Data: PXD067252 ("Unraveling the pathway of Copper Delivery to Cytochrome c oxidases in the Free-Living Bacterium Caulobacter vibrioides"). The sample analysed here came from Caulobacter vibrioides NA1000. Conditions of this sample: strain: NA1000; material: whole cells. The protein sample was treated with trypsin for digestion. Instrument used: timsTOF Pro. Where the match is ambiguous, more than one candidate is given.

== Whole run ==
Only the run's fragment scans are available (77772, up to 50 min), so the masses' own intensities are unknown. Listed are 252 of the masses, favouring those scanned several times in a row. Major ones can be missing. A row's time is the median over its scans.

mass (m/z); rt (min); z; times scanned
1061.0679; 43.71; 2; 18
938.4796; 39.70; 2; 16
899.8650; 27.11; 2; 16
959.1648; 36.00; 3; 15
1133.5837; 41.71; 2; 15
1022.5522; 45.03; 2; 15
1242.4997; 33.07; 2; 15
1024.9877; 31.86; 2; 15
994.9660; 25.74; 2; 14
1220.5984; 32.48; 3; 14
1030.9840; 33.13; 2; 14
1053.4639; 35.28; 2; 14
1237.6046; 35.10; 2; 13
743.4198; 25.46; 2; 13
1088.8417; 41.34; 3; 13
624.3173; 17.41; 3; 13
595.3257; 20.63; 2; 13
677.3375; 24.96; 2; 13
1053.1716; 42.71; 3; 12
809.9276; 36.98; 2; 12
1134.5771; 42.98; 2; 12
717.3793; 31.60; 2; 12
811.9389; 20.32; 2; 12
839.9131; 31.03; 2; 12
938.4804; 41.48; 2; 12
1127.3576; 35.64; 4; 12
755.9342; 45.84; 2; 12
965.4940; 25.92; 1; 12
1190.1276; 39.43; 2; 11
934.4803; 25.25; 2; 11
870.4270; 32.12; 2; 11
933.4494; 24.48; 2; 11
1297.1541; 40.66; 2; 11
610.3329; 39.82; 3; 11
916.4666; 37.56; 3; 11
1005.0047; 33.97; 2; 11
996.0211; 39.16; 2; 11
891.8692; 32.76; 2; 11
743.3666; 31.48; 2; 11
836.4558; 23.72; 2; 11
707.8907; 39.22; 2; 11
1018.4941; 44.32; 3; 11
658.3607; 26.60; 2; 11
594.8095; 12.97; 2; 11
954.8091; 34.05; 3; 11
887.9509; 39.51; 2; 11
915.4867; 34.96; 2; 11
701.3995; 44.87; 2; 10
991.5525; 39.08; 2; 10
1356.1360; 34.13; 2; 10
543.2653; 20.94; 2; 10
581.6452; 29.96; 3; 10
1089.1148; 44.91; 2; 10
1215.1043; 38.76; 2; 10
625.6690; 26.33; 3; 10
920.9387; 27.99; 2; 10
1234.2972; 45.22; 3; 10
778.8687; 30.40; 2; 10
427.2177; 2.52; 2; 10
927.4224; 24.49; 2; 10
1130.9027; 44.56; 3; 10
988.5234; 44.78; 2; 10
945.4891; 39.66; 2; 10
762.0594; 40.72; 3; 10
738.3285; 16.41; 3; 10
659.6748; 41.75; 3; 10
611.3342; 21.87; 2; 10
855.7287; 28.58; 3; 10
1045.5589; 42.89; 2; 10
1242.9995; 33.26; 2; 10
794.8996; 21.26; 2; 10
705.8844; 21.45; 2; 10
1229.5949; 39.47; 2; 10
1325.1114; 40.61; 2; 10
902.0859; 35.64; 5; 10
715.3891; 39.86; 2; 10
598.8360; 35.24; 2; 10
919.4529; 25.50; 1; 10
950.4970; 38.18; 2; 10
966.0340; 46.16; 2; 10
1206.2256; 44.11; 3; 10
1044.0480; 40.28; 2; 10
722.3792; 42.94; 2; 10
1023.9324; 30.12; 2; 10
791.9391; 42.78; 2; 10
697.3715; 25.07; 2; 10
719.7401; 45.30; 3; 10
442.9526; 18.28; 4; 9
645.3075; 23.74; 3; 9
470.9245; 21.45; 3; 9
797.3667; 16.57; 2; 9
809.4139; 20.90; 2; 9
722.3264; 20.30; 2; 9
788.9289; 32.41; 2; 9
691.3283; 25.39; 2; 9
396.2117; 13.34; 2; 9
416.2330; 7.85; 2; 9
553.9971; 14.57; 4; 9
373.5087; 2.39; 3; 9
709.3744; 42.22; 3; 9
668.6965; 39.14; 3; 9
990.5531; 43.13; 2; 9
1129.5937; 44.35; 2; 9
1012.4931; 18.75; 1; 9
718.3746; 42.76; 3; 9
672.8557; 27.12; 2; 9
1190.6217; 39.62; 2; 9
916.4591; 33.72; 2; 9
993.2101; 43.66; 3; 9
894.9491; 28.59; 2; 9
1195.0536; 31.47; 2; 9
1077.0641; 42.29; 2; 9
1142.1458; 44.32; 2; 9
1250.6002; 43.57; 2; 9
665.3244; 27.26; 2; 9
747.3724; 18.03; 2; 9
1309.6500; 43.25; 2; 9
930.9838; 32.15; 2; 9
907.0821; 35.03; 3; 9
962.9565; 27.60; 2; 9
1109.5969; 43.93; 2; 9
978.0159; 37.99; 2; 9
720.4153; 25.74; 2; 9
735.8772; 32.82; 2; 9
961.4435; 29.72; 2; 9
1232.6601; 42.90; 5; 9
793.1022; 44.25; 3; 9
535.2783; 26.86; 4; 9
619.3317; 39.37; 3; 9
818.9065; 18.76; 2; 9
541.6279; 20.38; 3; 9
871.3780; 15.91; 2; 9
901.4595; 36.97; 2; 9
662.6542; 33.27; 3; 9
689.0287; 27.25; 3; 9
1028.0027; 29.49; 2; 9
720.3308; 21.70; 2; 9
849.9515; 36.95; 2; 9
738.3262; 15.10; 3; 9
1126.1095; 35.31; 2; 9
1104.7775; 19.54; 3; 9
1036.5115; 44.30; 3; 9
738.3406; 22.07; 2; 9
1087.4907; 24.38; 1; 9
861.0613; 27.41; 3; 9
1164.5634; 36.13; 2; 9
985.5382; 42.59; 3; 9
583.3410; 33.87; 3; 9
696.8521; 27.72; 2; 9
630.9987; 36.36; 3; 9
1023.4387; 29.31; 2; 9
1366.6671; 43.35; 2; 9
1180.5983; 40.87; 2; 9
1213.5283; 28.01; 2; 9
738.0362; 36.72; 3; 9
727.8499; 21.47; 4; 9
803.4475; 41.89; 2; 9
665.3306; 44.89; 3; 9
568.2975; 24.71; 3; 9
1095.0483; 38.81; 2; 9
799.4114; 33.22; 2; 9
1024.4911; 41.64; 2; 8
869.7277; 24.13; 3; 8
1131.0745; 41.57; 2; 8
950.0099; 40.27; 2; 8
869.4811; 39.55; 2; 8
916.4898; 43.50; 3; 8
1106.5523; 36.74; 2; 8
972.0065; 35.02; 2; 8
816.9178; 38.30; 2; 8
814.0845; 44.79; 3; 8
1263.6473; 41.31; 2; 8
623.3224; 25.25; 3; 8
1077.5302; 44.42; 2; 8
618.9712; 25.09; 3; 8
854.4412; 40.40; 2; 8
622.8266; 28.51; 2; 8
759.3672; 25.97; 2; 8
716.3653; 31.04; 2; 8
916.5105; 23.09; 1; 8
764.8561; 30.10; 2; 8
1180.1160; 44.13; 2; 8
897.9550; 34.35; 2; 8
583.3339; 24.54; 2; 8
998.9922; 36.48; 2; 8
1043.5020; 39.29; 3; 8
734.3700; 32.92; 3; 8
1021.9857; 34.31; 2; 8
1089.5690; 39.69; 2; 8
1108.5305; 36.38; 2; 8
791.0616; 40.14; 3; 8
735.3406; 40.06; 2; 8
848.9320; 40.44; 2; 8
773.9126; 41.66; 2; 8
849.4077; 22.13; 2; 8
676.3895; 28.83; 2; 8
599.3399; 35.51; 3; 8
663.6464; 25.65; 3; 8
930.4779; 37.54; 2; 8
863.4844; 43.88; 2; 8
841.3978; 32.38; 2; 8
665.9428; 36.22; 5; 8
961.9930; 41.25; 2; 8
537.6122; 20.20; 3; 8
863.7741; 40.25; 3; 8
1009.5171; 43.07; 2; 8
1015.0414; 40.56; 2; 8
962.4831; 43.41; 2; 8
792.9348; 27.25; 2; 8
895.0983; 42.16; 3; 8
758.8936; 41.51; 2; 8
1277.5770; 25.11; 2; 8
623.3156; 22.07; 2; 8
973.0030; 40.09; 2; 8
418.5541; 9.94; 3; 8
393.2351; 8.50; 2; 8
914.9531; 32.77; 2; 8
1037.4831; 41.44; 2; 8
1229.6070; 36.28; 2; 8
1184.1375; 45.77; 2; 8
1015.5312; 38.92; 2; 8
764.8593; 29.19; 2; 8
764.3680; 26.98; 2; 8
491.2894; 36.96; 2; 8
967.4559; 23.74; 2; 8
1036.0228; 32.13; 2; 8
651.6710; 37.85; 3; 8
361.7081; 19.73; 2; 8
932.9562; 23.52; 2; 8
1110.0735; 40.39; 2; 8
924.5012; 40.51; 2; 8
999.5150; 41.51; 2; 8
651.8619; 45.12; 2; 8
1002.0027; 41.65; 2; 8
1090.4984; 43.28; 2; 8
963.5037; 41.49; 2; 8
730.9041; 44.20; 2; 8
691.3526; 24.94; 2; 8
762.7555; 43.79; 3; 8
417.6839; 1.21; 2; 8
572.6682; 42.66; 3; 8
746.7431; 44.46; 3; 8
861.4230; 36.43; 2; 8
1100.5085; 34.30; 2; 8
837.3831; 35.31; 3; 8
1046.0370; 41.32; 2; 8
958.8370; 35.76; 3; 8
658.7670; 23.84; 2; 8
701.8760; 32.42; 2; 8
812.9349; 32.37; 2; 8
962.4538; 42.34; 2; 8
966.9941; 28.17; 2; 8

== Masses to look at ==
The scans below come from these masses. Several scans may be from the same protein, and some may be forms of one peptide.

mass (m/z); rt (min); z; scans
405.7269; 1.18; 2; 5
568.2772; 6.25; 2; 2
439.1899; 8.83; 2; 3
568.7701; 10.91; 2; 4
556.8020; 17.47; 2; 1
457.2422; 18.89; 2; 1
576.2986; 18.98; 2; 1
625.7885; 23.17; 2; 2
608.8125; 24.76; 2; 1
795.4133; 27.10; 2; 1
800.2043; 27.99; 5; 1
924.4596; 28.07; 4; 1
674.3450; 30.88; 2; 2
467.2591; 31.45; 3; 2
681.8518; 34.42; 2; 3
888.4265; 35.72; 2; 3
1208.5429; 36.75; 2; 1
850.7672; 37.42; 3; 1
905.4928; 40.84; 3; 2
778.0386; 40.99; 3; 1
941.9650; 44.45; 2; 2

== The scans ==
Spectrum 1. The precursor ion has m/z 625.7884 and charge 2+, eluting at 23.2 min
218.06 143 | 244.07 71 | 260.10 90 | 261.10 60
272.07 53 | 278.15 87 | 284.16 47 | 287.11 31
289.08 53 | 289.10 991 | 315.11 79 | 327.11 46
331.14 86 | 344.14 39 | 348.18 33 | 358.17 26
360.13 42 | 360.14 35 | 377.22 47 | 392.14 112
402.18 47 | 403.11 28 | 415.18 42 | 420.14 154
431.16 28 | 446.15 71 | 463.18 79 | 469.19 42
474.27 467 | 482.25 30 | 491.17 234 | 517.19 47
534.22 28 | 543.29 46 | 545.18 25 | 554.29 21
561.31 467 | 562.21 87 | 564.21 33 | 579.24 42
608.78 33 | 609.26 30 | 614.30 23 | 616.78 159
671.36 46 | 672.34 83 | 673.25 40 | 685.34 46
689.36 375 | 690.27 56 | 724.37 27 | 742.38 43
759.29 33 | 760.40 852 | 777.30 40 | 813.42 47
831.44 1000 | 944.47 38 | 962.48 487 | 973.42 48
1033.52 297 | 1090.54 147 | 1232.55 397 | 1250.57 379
Ranked matches:
- C[Carbamidomethyl]GAMAAQSPVMK (prob. 99%)
Fragment matches: b2 (218.06), a3 (261.10), y2 (278.15), internal-SPV (284.16), b3 (289.10), internal-GAMA (331.14), internal-AAQS (358.17), y3 (377.22), a4 (392.14), internal-MAAQ (402.18), b4 (420.14), a5 (463.18), y4 (474.27), b5 (491.17), a6 (534.22), y5-18 (543.29), y5 (561.31), b6 (562.21), p-18^2 (616.78), y6-18 (671.36), y6-17 (672.34), b7-17 (673.25), y6 (689.36), b7 (690.27), b8-18 (759.29), y7 (760.40), b8 (777.30), y8-18 (813.42), y8 (831.44), y9-18 (944.47), y9 (962.48), b10 (973.42), y10 (1033.52), y11 (1090.54), p (1250.57)

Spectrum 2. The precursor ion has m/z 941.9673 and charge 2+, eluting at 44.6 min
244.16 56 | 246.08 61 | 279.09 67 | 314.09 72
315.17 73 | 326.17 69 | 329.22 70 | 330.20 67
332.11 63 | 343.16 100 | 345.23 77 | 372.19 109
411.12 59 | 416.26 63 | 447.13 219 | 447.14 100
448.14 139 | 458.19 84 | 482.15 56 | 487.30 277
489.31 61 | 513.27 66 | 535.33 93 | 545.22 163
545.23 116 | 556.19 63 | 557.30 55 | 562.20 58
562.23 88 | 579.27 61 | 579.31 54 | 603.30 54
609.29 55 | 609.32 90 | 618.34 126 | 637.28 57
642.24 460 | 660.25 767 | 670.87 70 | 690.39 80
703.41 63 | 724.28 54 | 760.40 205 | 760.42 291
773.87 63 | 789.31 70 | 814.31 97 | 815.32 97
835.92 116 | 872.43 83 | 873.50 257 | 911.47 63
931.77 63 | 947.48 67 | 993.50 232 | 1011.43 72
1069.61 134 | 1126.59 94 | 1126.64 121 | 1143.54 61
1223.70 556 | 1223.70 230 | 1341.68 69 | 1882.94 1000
Ranked matches:
- NVEDSDPGPVLAAMAAGLR (prob. 99%)
Fragment matches: a3 (315.17), b3 (343.16), y3 (345.23), y4 (416.26), b4 (458.19), y5 (487.30), internal-PGPVLA (535.33), b5 (545.22), y6 (618.34), b6-18 (642.24), b6 (660.25), y8 (760.42), b8 (814.31), y9 (873.50), y11 (1069.61), y12 (1126.64), y13 (1223.70), p (1882.94)

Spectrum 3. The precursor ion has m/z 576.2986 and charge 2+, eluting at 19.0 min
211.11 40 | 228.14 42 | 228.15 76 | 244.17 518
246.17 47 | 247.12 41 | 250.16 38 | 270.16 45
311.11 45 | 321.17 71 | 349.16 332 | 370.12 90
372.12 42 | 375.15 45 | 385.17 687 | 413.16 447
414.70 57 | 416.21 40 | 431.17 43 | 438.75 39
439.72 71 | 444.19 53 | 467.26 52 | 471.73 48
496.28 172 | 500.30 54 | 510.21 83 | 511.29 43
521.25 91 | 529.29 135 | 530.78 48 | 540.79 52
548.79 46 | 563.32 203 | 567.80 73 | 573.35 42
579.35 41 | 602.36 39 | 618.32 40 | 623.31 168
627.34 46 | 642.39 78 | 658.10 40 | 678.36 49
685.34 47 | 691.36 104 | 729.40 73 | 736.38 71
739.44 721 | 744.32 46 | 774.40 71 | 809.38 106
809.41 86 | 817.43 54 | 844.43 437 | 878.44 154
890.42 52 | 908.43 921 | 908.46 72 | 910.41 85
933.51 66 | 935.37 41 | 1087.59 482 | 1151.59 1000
Ranked matches:
- AM[Oxidation]GHPILGDPK (prob. 99%)
Fragment matches: y2 (244.17), b4-64 (349.16), a4 (385.17), b4 (413.16), y4 (416.21), y8^2 (438.75), y9^2 (467.26), internal-PILGD (496.28), b5 (510.21), y5-18 (511.29), y5 (529.29), y10^2 (540.79), b6 (623.31), y6 (642.39), b7 (736.38), y7 (739.44), b9-64 (844.43), b9-18 (890.42), b9 (908.43), y9 (933.51), p (1151.59)

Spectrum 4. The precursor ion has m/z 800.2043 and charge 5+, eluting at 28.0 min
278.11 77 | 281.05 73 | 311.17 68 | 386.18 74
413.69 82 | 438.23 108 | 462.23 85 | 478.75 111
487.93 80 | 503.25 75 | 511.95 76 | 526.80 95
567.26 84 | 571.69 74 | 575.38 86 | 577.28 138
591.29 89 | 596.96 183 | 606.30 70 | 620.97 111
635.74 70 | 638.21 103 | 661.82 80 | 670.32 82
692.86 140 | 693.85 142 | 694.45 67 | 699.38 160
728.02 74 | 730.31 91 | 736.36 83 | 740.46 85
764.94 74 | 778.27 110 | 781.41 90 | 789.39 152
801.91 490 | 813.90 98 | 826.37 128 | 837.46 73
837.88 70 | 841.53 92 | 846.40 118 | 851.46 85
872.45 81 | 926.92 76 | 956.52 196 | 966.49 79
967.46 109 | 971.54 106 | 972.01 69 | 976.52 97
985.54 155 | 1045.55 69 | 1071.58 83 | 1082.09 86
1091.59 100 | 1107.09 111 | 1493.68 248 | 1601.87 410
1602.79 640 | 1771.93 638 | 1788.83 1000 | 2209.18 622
Ranked matches:
- FRRPAPTPQPGQQAPAAPTPAAPPTPPSASQTPYNHSAH (prob. 60%)
Fragment matches: internal-PAAPT (438.23), b13^3 (487.93), y17^3 (596.96), y16-17^2 (837.88), y16^2 (846.40), b19-18^2 (976.52), b19^2 (985.54), y14 (1493.68), b17 (1771.93), y17 (1788.83), b22 (2209.18)

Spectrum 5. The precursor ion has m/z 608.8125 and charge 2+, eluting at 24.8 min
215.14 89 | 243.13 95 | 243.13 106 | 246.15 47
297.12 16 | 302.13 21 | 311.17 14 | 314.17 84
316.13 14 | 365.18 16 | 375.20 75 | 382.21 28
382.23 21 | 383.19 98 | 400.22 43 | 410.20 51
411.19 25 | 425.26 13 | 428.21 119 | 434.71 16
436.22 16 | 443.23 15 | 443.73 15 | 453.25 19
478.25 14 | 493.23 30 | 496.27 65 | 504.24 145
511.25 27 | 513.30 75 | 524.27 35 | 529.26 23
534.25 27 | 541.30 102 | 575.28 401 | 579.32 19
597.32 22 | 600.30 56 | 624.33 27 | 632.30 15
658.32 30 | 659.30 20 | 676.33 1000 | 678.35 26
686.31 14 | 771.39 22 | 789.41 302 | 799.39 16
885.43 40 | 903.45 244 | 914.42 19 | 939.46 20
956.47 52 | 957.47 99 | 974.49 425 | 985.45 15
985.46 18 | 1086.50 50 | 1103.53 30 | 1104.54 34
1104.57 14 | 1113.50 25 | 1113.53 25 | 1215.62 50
Ranked matches:
- LEANLTAEEAR (prob. 99%)
Fragment matches: a2 (215.14), b2 (243.13), y2 (246.15), b3 (314.17), y3 (375.20), a4 (400.22), b4-17 (411.19), b4 (428.21), y4 (504.24), a5 (513.30), b5-17 (524.27), b5 (541.30), y5 (575.28), p-17^2 (600.30), y6-18 (658.32), y6-17 (659.30), y6 (676.33), y7 (789.41), y8 (903.45), y9-18 (956.47), y9-17 (957.47), y9 (974.49), y10-17 (1086.50), y10 (1103.53), y10 M+1 (1104.54)

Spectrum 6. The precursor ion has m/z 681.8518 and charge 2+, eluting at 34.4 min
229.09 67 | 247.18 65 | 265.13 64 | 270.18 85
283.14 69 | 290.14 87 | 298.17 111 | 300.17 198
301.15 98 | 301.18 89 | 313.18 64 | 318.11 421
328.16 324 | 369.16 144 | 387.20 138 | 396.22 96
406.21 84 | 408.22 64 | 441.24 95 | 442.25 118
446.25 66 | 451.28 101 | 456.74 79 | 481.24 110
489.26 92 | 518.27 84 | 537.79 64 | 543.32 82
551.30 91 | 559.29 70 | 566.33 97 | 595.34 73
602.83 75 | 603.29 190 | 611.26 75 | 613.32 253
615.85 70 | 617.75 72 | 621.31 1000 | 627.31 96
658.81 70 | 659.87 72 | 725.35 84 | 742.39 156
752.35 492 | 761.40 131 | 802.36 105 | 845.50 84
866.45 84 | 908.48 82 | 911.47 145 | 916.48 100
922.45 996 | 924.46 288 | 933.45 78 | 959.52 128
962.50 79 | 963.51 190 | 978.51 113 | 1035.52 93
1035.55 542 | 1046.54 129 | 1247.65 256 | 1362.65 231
Ranked matches:
- GGNVLGLMPHPDR (prob. 99%)
Fragment matches: b3 (229.09), y2 (290.14), a4 (300.17), b4 (328.16), y3 (387.20), b5 (441.24), b6-17 (481.24), y9^2 (518.27), y10-17^2 (559.29), y5-18 (603.29), y5 (621.31), b8-17 (725.35), b8 (742.39), y6 (752.35), y8 (922.45), y9 (1035.55)

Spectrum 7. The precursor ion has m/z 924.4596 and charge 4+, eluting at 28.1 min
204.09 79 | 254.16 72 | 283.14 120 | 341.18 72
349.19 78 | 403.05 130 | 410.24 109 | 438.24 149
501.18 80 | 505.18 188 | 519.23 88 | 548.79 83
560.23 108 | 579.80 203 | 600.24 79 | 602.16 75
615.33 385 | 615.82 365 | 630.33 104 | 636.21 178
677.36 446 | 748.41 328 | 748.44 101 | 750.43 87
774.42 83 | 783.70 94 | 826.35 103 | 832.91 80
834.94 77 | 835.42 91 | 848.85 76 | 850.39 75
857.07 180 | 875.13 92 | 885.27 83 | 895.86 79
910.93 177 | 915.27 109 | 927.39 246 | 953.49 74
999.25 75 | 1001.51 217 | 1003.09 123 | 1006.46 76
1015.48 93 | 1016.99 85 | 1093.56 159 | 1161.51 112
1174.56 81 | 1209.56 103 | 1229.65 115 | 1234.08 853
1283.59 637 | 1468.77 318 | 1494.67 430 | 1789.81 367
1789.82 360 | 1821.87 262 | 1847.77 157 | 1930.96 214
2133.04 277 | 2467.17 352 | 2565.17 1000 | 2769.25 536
Ranked matches:
- RPAPTPQPGQQAPAAPTPAAPPTPPSASQTPYN[Deamidated]HSAH (prob. 75%)
Fragment matches: b2 (254.16), internal-PAAPT (438.24), y9-18^2 (519.23), b11^2 (579.80), internal-PYN[Deamidated]HS (600.24), b12^2 (615.33), b7 (748.41), b16-18^2 (774.42), y7 (826.35), y8 (927.39), b20^2 (953.49), y20-17^2 (1006.46), b12 (1229.65), b15 (1468.77), y14 (1494.67), y17 (1789.82)

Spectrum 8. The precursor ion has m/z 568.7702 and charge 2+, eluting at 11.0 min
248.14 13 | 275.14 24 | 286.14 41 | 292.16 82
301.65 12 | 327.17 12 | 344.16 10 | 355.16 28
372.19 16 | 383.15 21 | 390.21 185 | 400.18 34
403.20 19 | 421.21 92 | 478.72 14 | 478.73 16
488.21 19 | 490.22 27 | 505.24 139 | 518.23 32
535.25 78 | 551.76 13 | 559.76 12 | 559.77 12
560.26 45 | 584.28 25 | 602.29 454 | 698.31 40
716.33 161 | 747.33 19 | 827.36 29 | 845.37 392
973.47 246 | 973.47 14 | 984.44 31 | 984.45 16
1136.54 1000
Ranked matches:
- YKENPN[Deamidated]GSAR (prob. 99%)
Fragment matches: b2-17 (275.14), b2 (292.16), y6^2 (301.65), y4 (390.21), b3-18 (403.20), b3 (421.21), y9-17^2 (478.73), y5-17 (488.21), y5 (505.24), b4-17 (518.23), b4 (535.25), p-18^2 (559.76), p-17^2 (560.26), y6-18 (584.28), y6 (602.29), y7 (716.33), b6 (747.33), y8-18 (827.36), y8 (845.37), y9 (973.47), p (1136.54)

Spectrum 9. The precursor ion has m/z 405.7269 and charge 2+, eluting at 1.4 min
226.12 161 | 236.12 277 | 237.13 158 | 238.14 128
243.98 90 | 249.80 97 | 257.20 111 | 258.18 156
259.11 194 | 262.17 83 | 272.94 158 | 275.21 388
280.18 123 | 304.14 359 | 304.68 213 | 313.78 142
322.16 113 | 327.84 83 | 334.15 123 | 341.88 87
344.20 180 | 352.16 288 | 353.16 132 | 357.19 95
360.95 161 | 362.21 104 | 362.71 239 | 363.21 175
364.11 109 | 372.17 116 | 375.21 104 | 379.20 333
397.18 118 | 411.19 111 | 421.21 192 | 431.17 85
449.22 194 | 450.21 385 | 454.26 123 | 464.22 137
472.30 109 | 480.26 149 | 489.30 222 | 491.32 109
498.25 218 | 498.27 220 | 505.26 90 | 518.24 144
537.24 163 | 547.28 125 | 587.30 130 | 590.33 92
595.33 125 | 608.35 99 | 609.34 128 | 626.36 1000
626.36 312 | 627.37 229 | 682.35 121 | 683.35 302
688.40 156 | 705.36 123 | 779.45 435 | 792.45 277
Ranked matches:
- SPHVDKK (prob. 99%)
Fragment matches: y2-18 (257.20), y2-17 (258.18), y2 (275.21), b3-18 (304.14), y5-18^2 (304.68), b3 (322.16), internal-HVD (352.16), y6^2 (362.21), b4 (421.21), internal-PHVD (449.22), internal-HVDK (480.26), y4 (489.30), b5-18 (518.24), y5-18 (608.35), y5-17 (609.34), y5 (626.36)

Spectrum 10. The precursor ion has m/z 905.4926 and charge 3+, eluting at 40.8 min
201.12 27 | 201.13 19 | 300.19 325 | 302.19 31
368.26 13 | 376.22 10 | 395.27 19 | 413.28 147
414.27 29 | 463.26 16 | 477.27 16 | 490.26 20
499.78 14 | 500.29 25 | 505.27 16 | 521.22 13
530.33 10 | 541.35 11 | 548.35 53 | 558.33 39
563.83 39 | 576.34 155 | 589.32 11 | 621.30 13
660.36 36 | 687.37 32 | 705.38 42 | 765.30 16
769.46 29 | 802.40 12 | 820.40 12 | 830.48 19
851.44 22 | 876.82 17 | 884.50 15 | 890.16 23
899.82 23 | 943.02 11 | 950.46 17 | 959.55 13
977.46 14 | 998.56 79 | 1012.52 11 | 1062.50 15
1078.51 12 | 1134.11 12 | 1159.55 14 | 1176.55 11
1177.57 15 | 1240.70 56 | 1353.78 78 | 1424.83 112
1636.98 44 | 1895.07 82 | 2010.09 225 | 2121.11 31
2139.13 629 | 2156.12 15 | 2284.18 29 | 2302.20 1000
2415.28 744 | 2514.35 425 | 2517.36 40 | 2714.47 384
Ranked matches:
- SLVLYEDEEVLALNKPAGLAVQGGTK (prob. 99%)
Fragment matches: b2 (201.13), b3 (300.19), internal-VLY (376.22), b4-18 (395.27), b4 (413.28), y5 (490.26), y11^2 (499.78), internal-VLYE (505.27), internal-LYED (521.22), a5 (548.35), b5-18 (558.33), y12^2 (563.83), b5 (576.34), y7 (660.36), b6-18 (687.37), b6 (705.38), y16^2 (769.46), b7-18 (802.40), b7 (820.40), y9 (830.48), p-17^3 (899.82), y11 (998.56), b9 (1078.51), b10-18 (1159.55), b10 (1177.57), y13 (1240.70), y14 (1353.78), y15 (1424.83), y17 (1636.98), y19 (1895.07), y20 (2010.09), y21-18 (2121.11), y21 (2139.13), y22-18 (2284.18), y22 (2302.20), y23 (2415.28), y24 (2514.35), p (2714.47)

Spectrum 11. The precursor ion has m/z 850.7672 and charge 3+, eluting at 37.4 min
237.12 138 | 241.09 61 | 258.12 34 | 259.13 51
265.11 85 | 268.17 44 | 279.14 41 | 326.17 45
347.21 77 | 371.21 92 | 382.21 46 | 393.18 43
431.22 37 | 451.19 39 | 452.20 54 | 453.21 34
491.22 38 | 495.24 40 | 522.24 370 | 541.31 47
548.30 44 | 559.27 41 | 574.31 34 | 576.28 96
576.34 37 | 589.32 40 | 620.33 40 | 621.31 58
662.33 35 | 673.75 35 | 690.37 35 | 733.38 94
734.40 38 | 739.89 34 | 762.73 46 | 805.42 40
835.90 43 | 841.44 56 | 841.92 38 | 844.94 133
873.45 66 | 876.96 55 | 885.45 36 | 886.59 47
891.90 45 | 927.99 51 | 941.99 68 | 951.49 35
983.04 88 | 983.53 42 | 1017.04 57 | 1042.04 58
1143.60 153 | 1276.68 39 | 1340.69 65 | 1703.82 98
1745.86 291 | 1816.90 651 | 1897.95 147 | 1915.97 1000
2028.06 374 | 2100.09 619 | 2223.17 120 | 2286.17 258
Ranked matches:
- TYWAIVAGNPHPTEGVM[Oxidation]ELHLAK (prob. 90%)
Fragment matches: a2 (237.12), internal-WA (258.12), internal-WAI (371.21), b3 (451.19), b4 (522.24), y12-17^2 (662.33), y21^3 (762.73), b7 (805.42), y16-64^2 (841.44), y15^2 (844.94), y16^2 (873.45), y20-17^2 (1042.04), y21^2 (1143.60), y12 (1340.69), y16 (1745.86), y17 (1816.90), y18-18 (1897.95), y18 (1915.97), y20 (2100.09), y21 (2286.17)

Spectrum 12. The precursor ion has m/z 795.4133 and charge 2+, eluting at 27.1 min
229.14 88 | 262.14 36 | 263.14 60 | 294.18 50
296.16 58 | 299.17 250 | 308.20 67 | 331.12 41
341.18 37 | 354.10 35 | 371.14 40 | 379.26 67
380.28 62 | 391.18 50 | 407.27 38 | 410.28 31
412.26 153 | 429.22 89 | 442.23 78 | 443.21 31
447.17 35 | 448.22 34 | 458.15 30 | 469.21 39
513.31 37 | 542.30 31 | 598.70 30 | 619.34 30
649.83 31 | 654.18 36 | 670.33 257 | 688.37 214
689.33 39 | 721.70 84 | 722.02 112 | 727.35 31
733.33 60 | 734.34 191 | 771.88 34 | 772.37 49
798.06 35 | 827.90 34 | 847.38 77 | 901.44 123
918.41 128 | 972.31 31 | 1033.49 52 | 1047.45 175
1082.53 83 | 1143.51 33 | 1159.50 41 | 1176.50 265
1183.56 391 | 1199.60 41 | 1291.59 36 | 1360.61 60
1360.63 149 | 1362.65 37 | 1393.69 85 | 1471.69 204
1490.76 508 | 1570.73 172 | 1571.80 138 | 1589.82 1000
Ranked matches:
- VPPLPDAPDPSDKNK (prob. 90%)
Fragment matches: b3 (294.18), b4 (407.27), b6 (619.34), y6 (688.37), y11 (1183.56), y13 (1393.69), y14 (1490.76), p (1589.82)

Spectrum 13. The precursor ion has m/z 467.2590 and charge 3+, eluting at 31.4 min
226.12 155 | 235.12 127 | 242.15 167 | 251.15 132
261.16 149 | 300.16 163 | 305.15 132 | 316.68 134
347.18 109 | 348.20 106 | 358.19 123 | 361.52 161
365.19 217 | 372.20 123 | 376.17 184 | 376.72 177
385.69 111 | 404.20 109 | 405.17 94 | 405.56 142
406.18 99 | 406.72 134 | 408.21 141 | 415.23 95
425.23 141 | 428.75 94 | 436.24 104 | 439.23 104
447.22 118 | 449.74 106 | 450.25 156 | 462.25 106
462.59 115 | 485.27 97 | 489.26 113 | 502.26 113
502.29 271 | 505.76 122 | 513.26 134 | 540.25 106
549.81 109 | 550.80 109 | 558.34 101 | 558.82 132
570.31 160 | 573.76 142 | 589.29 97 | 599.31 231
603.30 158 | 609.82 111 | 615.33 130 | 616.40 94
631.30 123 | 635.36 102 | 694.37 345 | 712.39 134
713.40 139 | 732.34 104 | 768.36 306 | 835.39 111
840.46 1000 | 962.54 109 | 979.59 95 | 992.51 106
Ranked matches:
- WPHLNHIQLNK (prob. 99%)
Fragment matches: y2 (261.16), y6^2 (376.72), y7-17^2 (425.23), b7^2 (449.74), y4-17 (485.27), y4 (502.29), y9^2 (558.82), b9^2 (570.31), b5-17 (631.30), b6-17 (768.36), y8-17 (962.54), y8 (979.59)

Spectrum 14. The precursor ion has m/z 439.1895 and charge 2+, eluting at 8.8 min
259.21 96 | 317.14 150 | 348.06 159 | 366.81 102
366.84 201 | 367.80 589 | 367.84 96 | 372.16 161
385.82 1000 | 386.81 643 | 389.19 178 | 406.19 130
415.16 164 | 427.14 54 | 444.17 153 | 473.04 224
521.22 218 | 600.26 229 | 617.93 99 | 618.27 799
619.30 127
Ranked matches: unassigned

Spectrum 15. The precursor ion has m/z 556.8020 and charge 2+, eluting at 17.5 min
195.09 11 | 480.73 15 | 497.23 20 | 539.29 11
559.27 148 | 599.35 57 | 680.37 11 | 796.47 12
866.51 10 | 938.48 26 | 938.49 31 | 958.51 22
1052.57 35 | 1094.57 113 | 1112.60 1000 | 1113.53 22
Ranked matches:
- HGYRPLVDR (prob. 90%)
Fragment matches: b2 (195.09), b4-17 (497.23), y5 (599.35), b8 (938.48), y8-17 (958.51), p (1112.60)

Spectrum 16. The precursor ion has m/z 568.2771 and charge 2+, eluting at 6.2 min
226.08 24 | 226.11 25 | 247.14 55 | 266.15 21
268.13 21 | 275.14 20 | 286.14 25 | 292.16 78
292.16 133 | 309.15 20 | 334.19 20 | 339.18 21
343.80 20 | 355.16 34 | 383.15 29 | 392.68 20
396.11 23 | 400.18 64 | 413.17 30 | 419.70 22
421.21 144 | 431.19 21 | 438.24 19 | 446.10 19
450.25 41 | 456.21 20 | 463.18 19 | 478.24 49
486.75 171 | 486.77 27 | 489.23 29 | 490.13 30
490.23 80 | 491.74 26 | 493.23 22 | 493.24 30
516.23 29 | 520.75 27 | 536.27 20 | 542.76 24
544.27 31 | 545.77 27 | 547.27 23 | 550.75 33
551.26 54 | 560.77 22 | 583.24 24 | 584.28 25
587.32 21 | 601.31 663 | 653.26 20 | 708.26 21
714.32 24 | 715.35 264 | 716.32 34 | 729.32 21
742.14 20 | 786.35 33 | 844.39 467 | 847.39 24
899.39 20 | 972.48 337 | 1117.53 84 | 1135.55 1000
Compared with scan 8, the neutral mass is about 0.99 Da lighter. Shared peaks include that scan's b2 and b3. Moved by the same mass: scan 8's y6 to 601.31, y7 to 715.35, y8 to 844.39, y9 to 972.48.
Ranked matches:
- YKENPNGSAR (prob. 90%)
Fragment matches: b2-17 (275.14), b2 (292.16), b3 (421.21), y9-17^2 (478.24), y9^2 (486.75), y6-17 (584.28), y6 (601.31), y7 (715.35), b6-17 (729.32), b7-17 (786.35), y8 (844.39), y9 (972.48), p (1135.55)

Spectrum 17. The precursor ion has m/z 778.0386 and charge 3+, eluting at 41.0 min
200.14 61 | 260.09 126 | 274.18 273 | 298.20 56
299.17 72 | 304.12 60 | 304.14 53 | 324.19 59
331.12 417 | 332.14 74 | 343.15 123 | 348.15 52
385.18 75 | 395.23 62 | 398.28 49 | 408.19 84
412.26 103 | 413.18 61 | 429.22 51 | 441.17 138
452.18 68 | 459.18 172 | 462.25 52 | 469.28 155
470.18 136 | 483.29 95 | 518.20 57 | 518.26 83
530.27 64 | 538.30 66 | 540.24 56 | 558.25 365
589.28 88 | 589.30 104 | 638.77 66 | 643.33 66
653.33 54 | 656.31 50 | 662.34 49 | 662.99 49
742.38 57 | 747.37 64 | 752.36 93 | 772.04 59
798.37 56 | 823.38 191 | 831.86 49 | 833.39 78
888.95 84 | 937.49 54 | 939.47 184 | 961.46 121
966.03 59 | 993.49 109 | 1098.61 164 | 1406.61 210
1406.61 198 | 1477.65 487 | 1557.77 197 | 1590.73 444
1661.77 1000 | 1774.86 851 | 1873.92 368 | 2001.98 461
Ranked matches:
- DSGAQVLAIAC[Carbamidomethyl]NTAHAYAEDVR (prob. 99%)
Fragment matches: b3 (260.09), y2 (274.18), internal-AQV (299.17), b4 (331.12), b5-18 (441.17), b5 (459.18), y4 (518.26), b6-18 (540.24), b6 (558.25), y5 (589.30), b7-18 (653.33), b8 (742.38), y6 (752.36), p-18^3 (772.04), y12 (1406.61), y13 (1477.65), y14 (1590.73), y15 (1661.77), y16 (1774.86), y17 (1873.92), y18 (2001.98)

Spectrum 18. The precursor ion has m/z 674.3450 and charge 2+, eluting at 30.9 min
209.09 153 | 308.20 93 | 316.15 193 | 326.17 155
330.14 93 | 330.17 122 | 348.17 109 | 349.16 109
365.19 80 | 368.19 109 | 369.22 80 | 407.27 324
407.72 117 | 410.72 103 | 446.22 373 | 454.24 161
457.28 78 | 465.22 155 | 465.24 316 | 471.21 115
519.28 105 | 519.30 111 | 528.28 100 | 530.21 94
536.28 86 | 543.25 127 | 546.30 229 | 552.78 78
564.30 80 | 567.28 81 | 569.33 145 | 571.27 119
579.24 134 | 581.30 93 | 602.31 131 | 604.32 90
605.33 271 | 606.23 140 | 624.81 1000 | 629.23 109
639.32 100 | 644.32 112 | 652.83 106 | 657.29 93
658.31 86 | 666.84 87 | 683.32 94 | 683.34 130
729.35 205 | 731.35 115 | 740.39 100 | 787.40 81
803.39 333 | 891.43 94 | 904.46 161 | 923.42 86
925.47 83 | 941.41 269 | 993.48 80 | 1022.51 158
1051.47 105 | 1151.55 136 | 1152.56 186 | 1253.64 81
Compared with scan 12, this peptide measures about 242.14 Da lighter. The peaks in common include that scan's b4. Shifted by that mass: scan 12's y6 to 446.22 (y4 here), y11 to 941.41 (y9 here), y13 to 1151.55 (y11 here).
Ranked matches:
- VPPLPDAPDPSDK (prob. 99%)
Fragment matches: internal-PPL (308.20), b4 (407.27), y4 (446.22), y9^2 (471.21), y5-18 (543.25), y11-18^2 (567.28), y12^2 (624.81), y6 (658.31), y7 (729.35), y9-18 (923.42), y9 (941.41), y11 (1151.55), y11 M+1 (1152.56)

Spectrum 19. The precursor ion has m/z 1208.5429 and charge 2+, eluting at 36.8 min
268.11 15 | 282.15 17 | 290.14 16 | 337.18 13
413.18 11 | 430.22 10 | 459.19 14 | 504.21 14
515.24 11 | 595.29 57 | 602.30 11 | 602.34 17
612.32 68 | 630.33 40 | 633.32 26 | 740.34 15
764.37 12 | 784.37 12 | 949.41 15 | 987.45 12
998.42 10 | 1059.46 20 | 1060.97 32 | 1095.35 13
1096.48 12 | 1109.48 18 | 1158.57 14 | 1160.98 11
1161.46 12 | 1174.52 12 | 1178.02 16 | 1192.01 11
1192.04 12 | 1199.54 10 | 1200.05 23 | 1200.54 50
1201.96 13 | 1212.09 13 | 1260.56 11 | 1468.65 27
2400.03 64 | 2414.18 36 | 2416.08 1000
Ranked matches:
- QAVMTVGNGEGNYFADEETLDR (prob. 90%)
Fragment matches: b3-17 (282.15), y2 (290.14), b4-17 (413.18), b4 (430.22), b6-18 (612.32), b6 (630.33), y5 (633.32), b8-17 (784.37), b10 (987.45), y19^2 (1059.46), p-18^2 (1199.54), p-17^2 (1200.05), p-17^2 M+1 (1200.54), b14 (1468.65), p (2416.08)

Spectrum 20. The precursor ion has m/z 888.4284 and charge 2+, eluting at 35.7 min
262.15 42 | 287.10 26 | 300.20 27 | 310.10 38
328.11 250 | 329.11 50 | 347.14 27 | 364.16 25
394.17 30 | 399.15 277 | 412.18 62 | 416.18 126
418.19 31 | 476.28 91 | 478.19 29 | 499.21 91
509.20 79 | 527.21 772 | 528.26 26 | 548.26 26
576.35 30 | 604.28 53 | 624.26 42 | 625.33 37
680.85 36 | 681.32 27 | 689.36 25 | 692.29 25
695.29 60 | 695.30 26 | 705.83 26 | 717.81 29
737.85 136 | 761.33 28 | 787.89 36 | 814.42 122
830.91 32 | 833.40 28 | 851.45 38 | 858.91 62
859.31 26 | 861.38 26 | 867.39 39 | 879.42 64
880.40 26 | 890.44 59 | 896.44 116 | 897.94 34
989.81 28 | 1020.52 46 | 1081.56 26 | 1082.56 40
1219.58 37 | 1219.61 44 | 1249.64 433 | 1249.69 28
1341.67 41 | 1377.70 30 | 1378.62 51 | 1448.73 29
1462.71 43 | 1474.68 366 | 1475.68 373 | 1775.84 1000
Ranked matches:
- DPDAQPAETEFVTISR (prob. 99%)
Fragment matches: y2 (262.15), b3-18 (310.10), b3 (328.11), b4 (399.15), internal-PDAQ (412.18), y4 (476.28), a5 (499.21), b5-18 (509.20), b5 (527.21), b6 (624.26), y12^2 (689.36), b7 (695.29), y15^2 (830.91), y7 (851.45), p-18^2 (879.42), y11 (1249.64), y12 (1377.70), y13 (1448.73), p (1775.84)

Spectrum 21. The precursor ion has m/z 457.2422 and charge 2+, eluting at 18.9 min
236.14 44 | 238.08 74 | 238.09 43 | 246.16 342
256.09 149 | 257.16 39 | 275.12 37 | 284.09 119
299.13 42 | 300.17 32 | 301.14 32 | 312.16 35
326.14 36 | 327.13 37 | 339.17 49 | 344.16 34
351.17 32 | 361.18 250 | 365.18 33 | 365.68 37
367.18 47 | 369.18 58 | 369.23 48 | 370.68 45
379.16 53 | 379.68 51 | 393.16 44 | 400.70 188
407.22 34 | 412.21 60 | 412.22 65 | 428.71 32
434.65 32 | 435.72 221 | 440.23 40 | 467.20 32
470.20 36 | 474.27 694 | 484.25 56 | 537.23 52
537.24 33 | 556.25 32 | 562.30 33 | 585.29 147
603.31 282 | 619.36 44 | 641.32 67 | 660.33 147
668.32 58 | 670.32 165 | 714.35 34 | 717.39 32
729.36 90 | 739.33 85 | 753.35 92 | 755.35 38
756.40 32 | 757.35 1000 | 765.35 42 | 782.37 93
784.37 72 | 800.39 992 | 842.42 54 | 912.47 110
Ranked matches: unidentified

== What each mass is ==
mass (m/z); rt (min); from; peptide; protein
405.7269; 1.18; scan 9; SPHVDKK; rpsJ
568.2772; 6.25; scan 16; YKENPNGSAR; purQ
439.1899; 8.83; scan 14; unlabelled; -
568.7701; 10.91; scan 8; YKENPN[Deamidated]GSAR; purQ
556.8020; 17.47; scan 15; HGYRPLVDR; Beta-lactamase repressor (A0A0H3C9S9)
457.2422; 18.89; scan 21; unlabelled; -
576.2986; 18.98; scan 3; AM[Oxidation]GHPILGDPK; Pseudouridine synthase (A0A0H3C9P6)
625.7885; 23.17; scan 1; C[Carbamidomethyl]GAMAAQSPVMK; purQ
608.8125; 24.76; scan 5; LEANLTAEEAR; msrB
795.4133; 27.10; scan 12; VPPLPDAPDPSDKNK; Pseudouridine synthase (A0A0H3C9P6)
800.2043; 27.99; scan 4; FRRPAPTPQPGQQAPAAPTPAAPPTPPSASQTPYNHSAH (uncertain); bacB, if the peptide is right
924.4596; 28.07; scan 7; RPAPTPQPGQQAPAAPTPAAPPTPPSASQTPYN[Deamidated]HSAH (uncertain); bacB, if the peptide is right
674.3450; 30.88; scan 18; VPPLPDAPDPSDK; Pseudouridine synthase (A0A0H3C9P6)
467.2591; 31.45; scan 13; WPHLNHIQLNK; Pseudouridine synthase (A0A0H3C9P6)
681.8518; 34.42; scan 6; GGNVLGLMPHPDR; purQ
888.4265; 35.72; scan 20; DPDAQPAETEFVTISR; Pseudouridine synthase (A0A0H3C9P6)
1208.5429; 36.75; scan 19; QAVMTVGNGEGNYFADEETLDR; purQ
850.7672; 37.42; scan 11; TYWAIVAGNPHPTEGVM[Oxidation]ELHLAK; Pseudouridine synthase (A0A0H3C9P6)
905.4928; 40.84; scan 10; SLVLYEDEEVLALNKPAGLAVQGGTK; Pseudouridine synthase (A0A0H3C9P6)
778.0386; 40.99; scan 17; DSGAQVLAIAC[Carbamidomethyl]NTAHAYAEDVR; Aspartate racemase (A0A0H3C877)
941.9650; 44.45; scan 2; NVEDSDPGPVLAAMAAGLR; Aspartate racemase (A0A0H3C877)

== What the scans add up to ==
- Scans 1, 6, 8, 16 and 19: 4 peptides of Phosphoribosylformylglycinamidine synthase subunit PurQ (purQ, Q9A5F3). These scans cover residues 60-71, 136-157, 168-177 and 186-198 of its 220 residues.
- Scans 2 and 17: 2 peptides of Aspartate racemase (CCNA_02113, A0A0H3C877). These scans cover residues 50-90 of its 222 residues.
- Scans 3, 10, 11, 12, 13, 18 and 20: 7 peptides of Pseudouridine synthase (CCNA_02059, A0A0H3C9P6). These scans cover residues 28-38, 66-80, 91-116, 173-195, 211-226 and 252-262 of its 331 residues.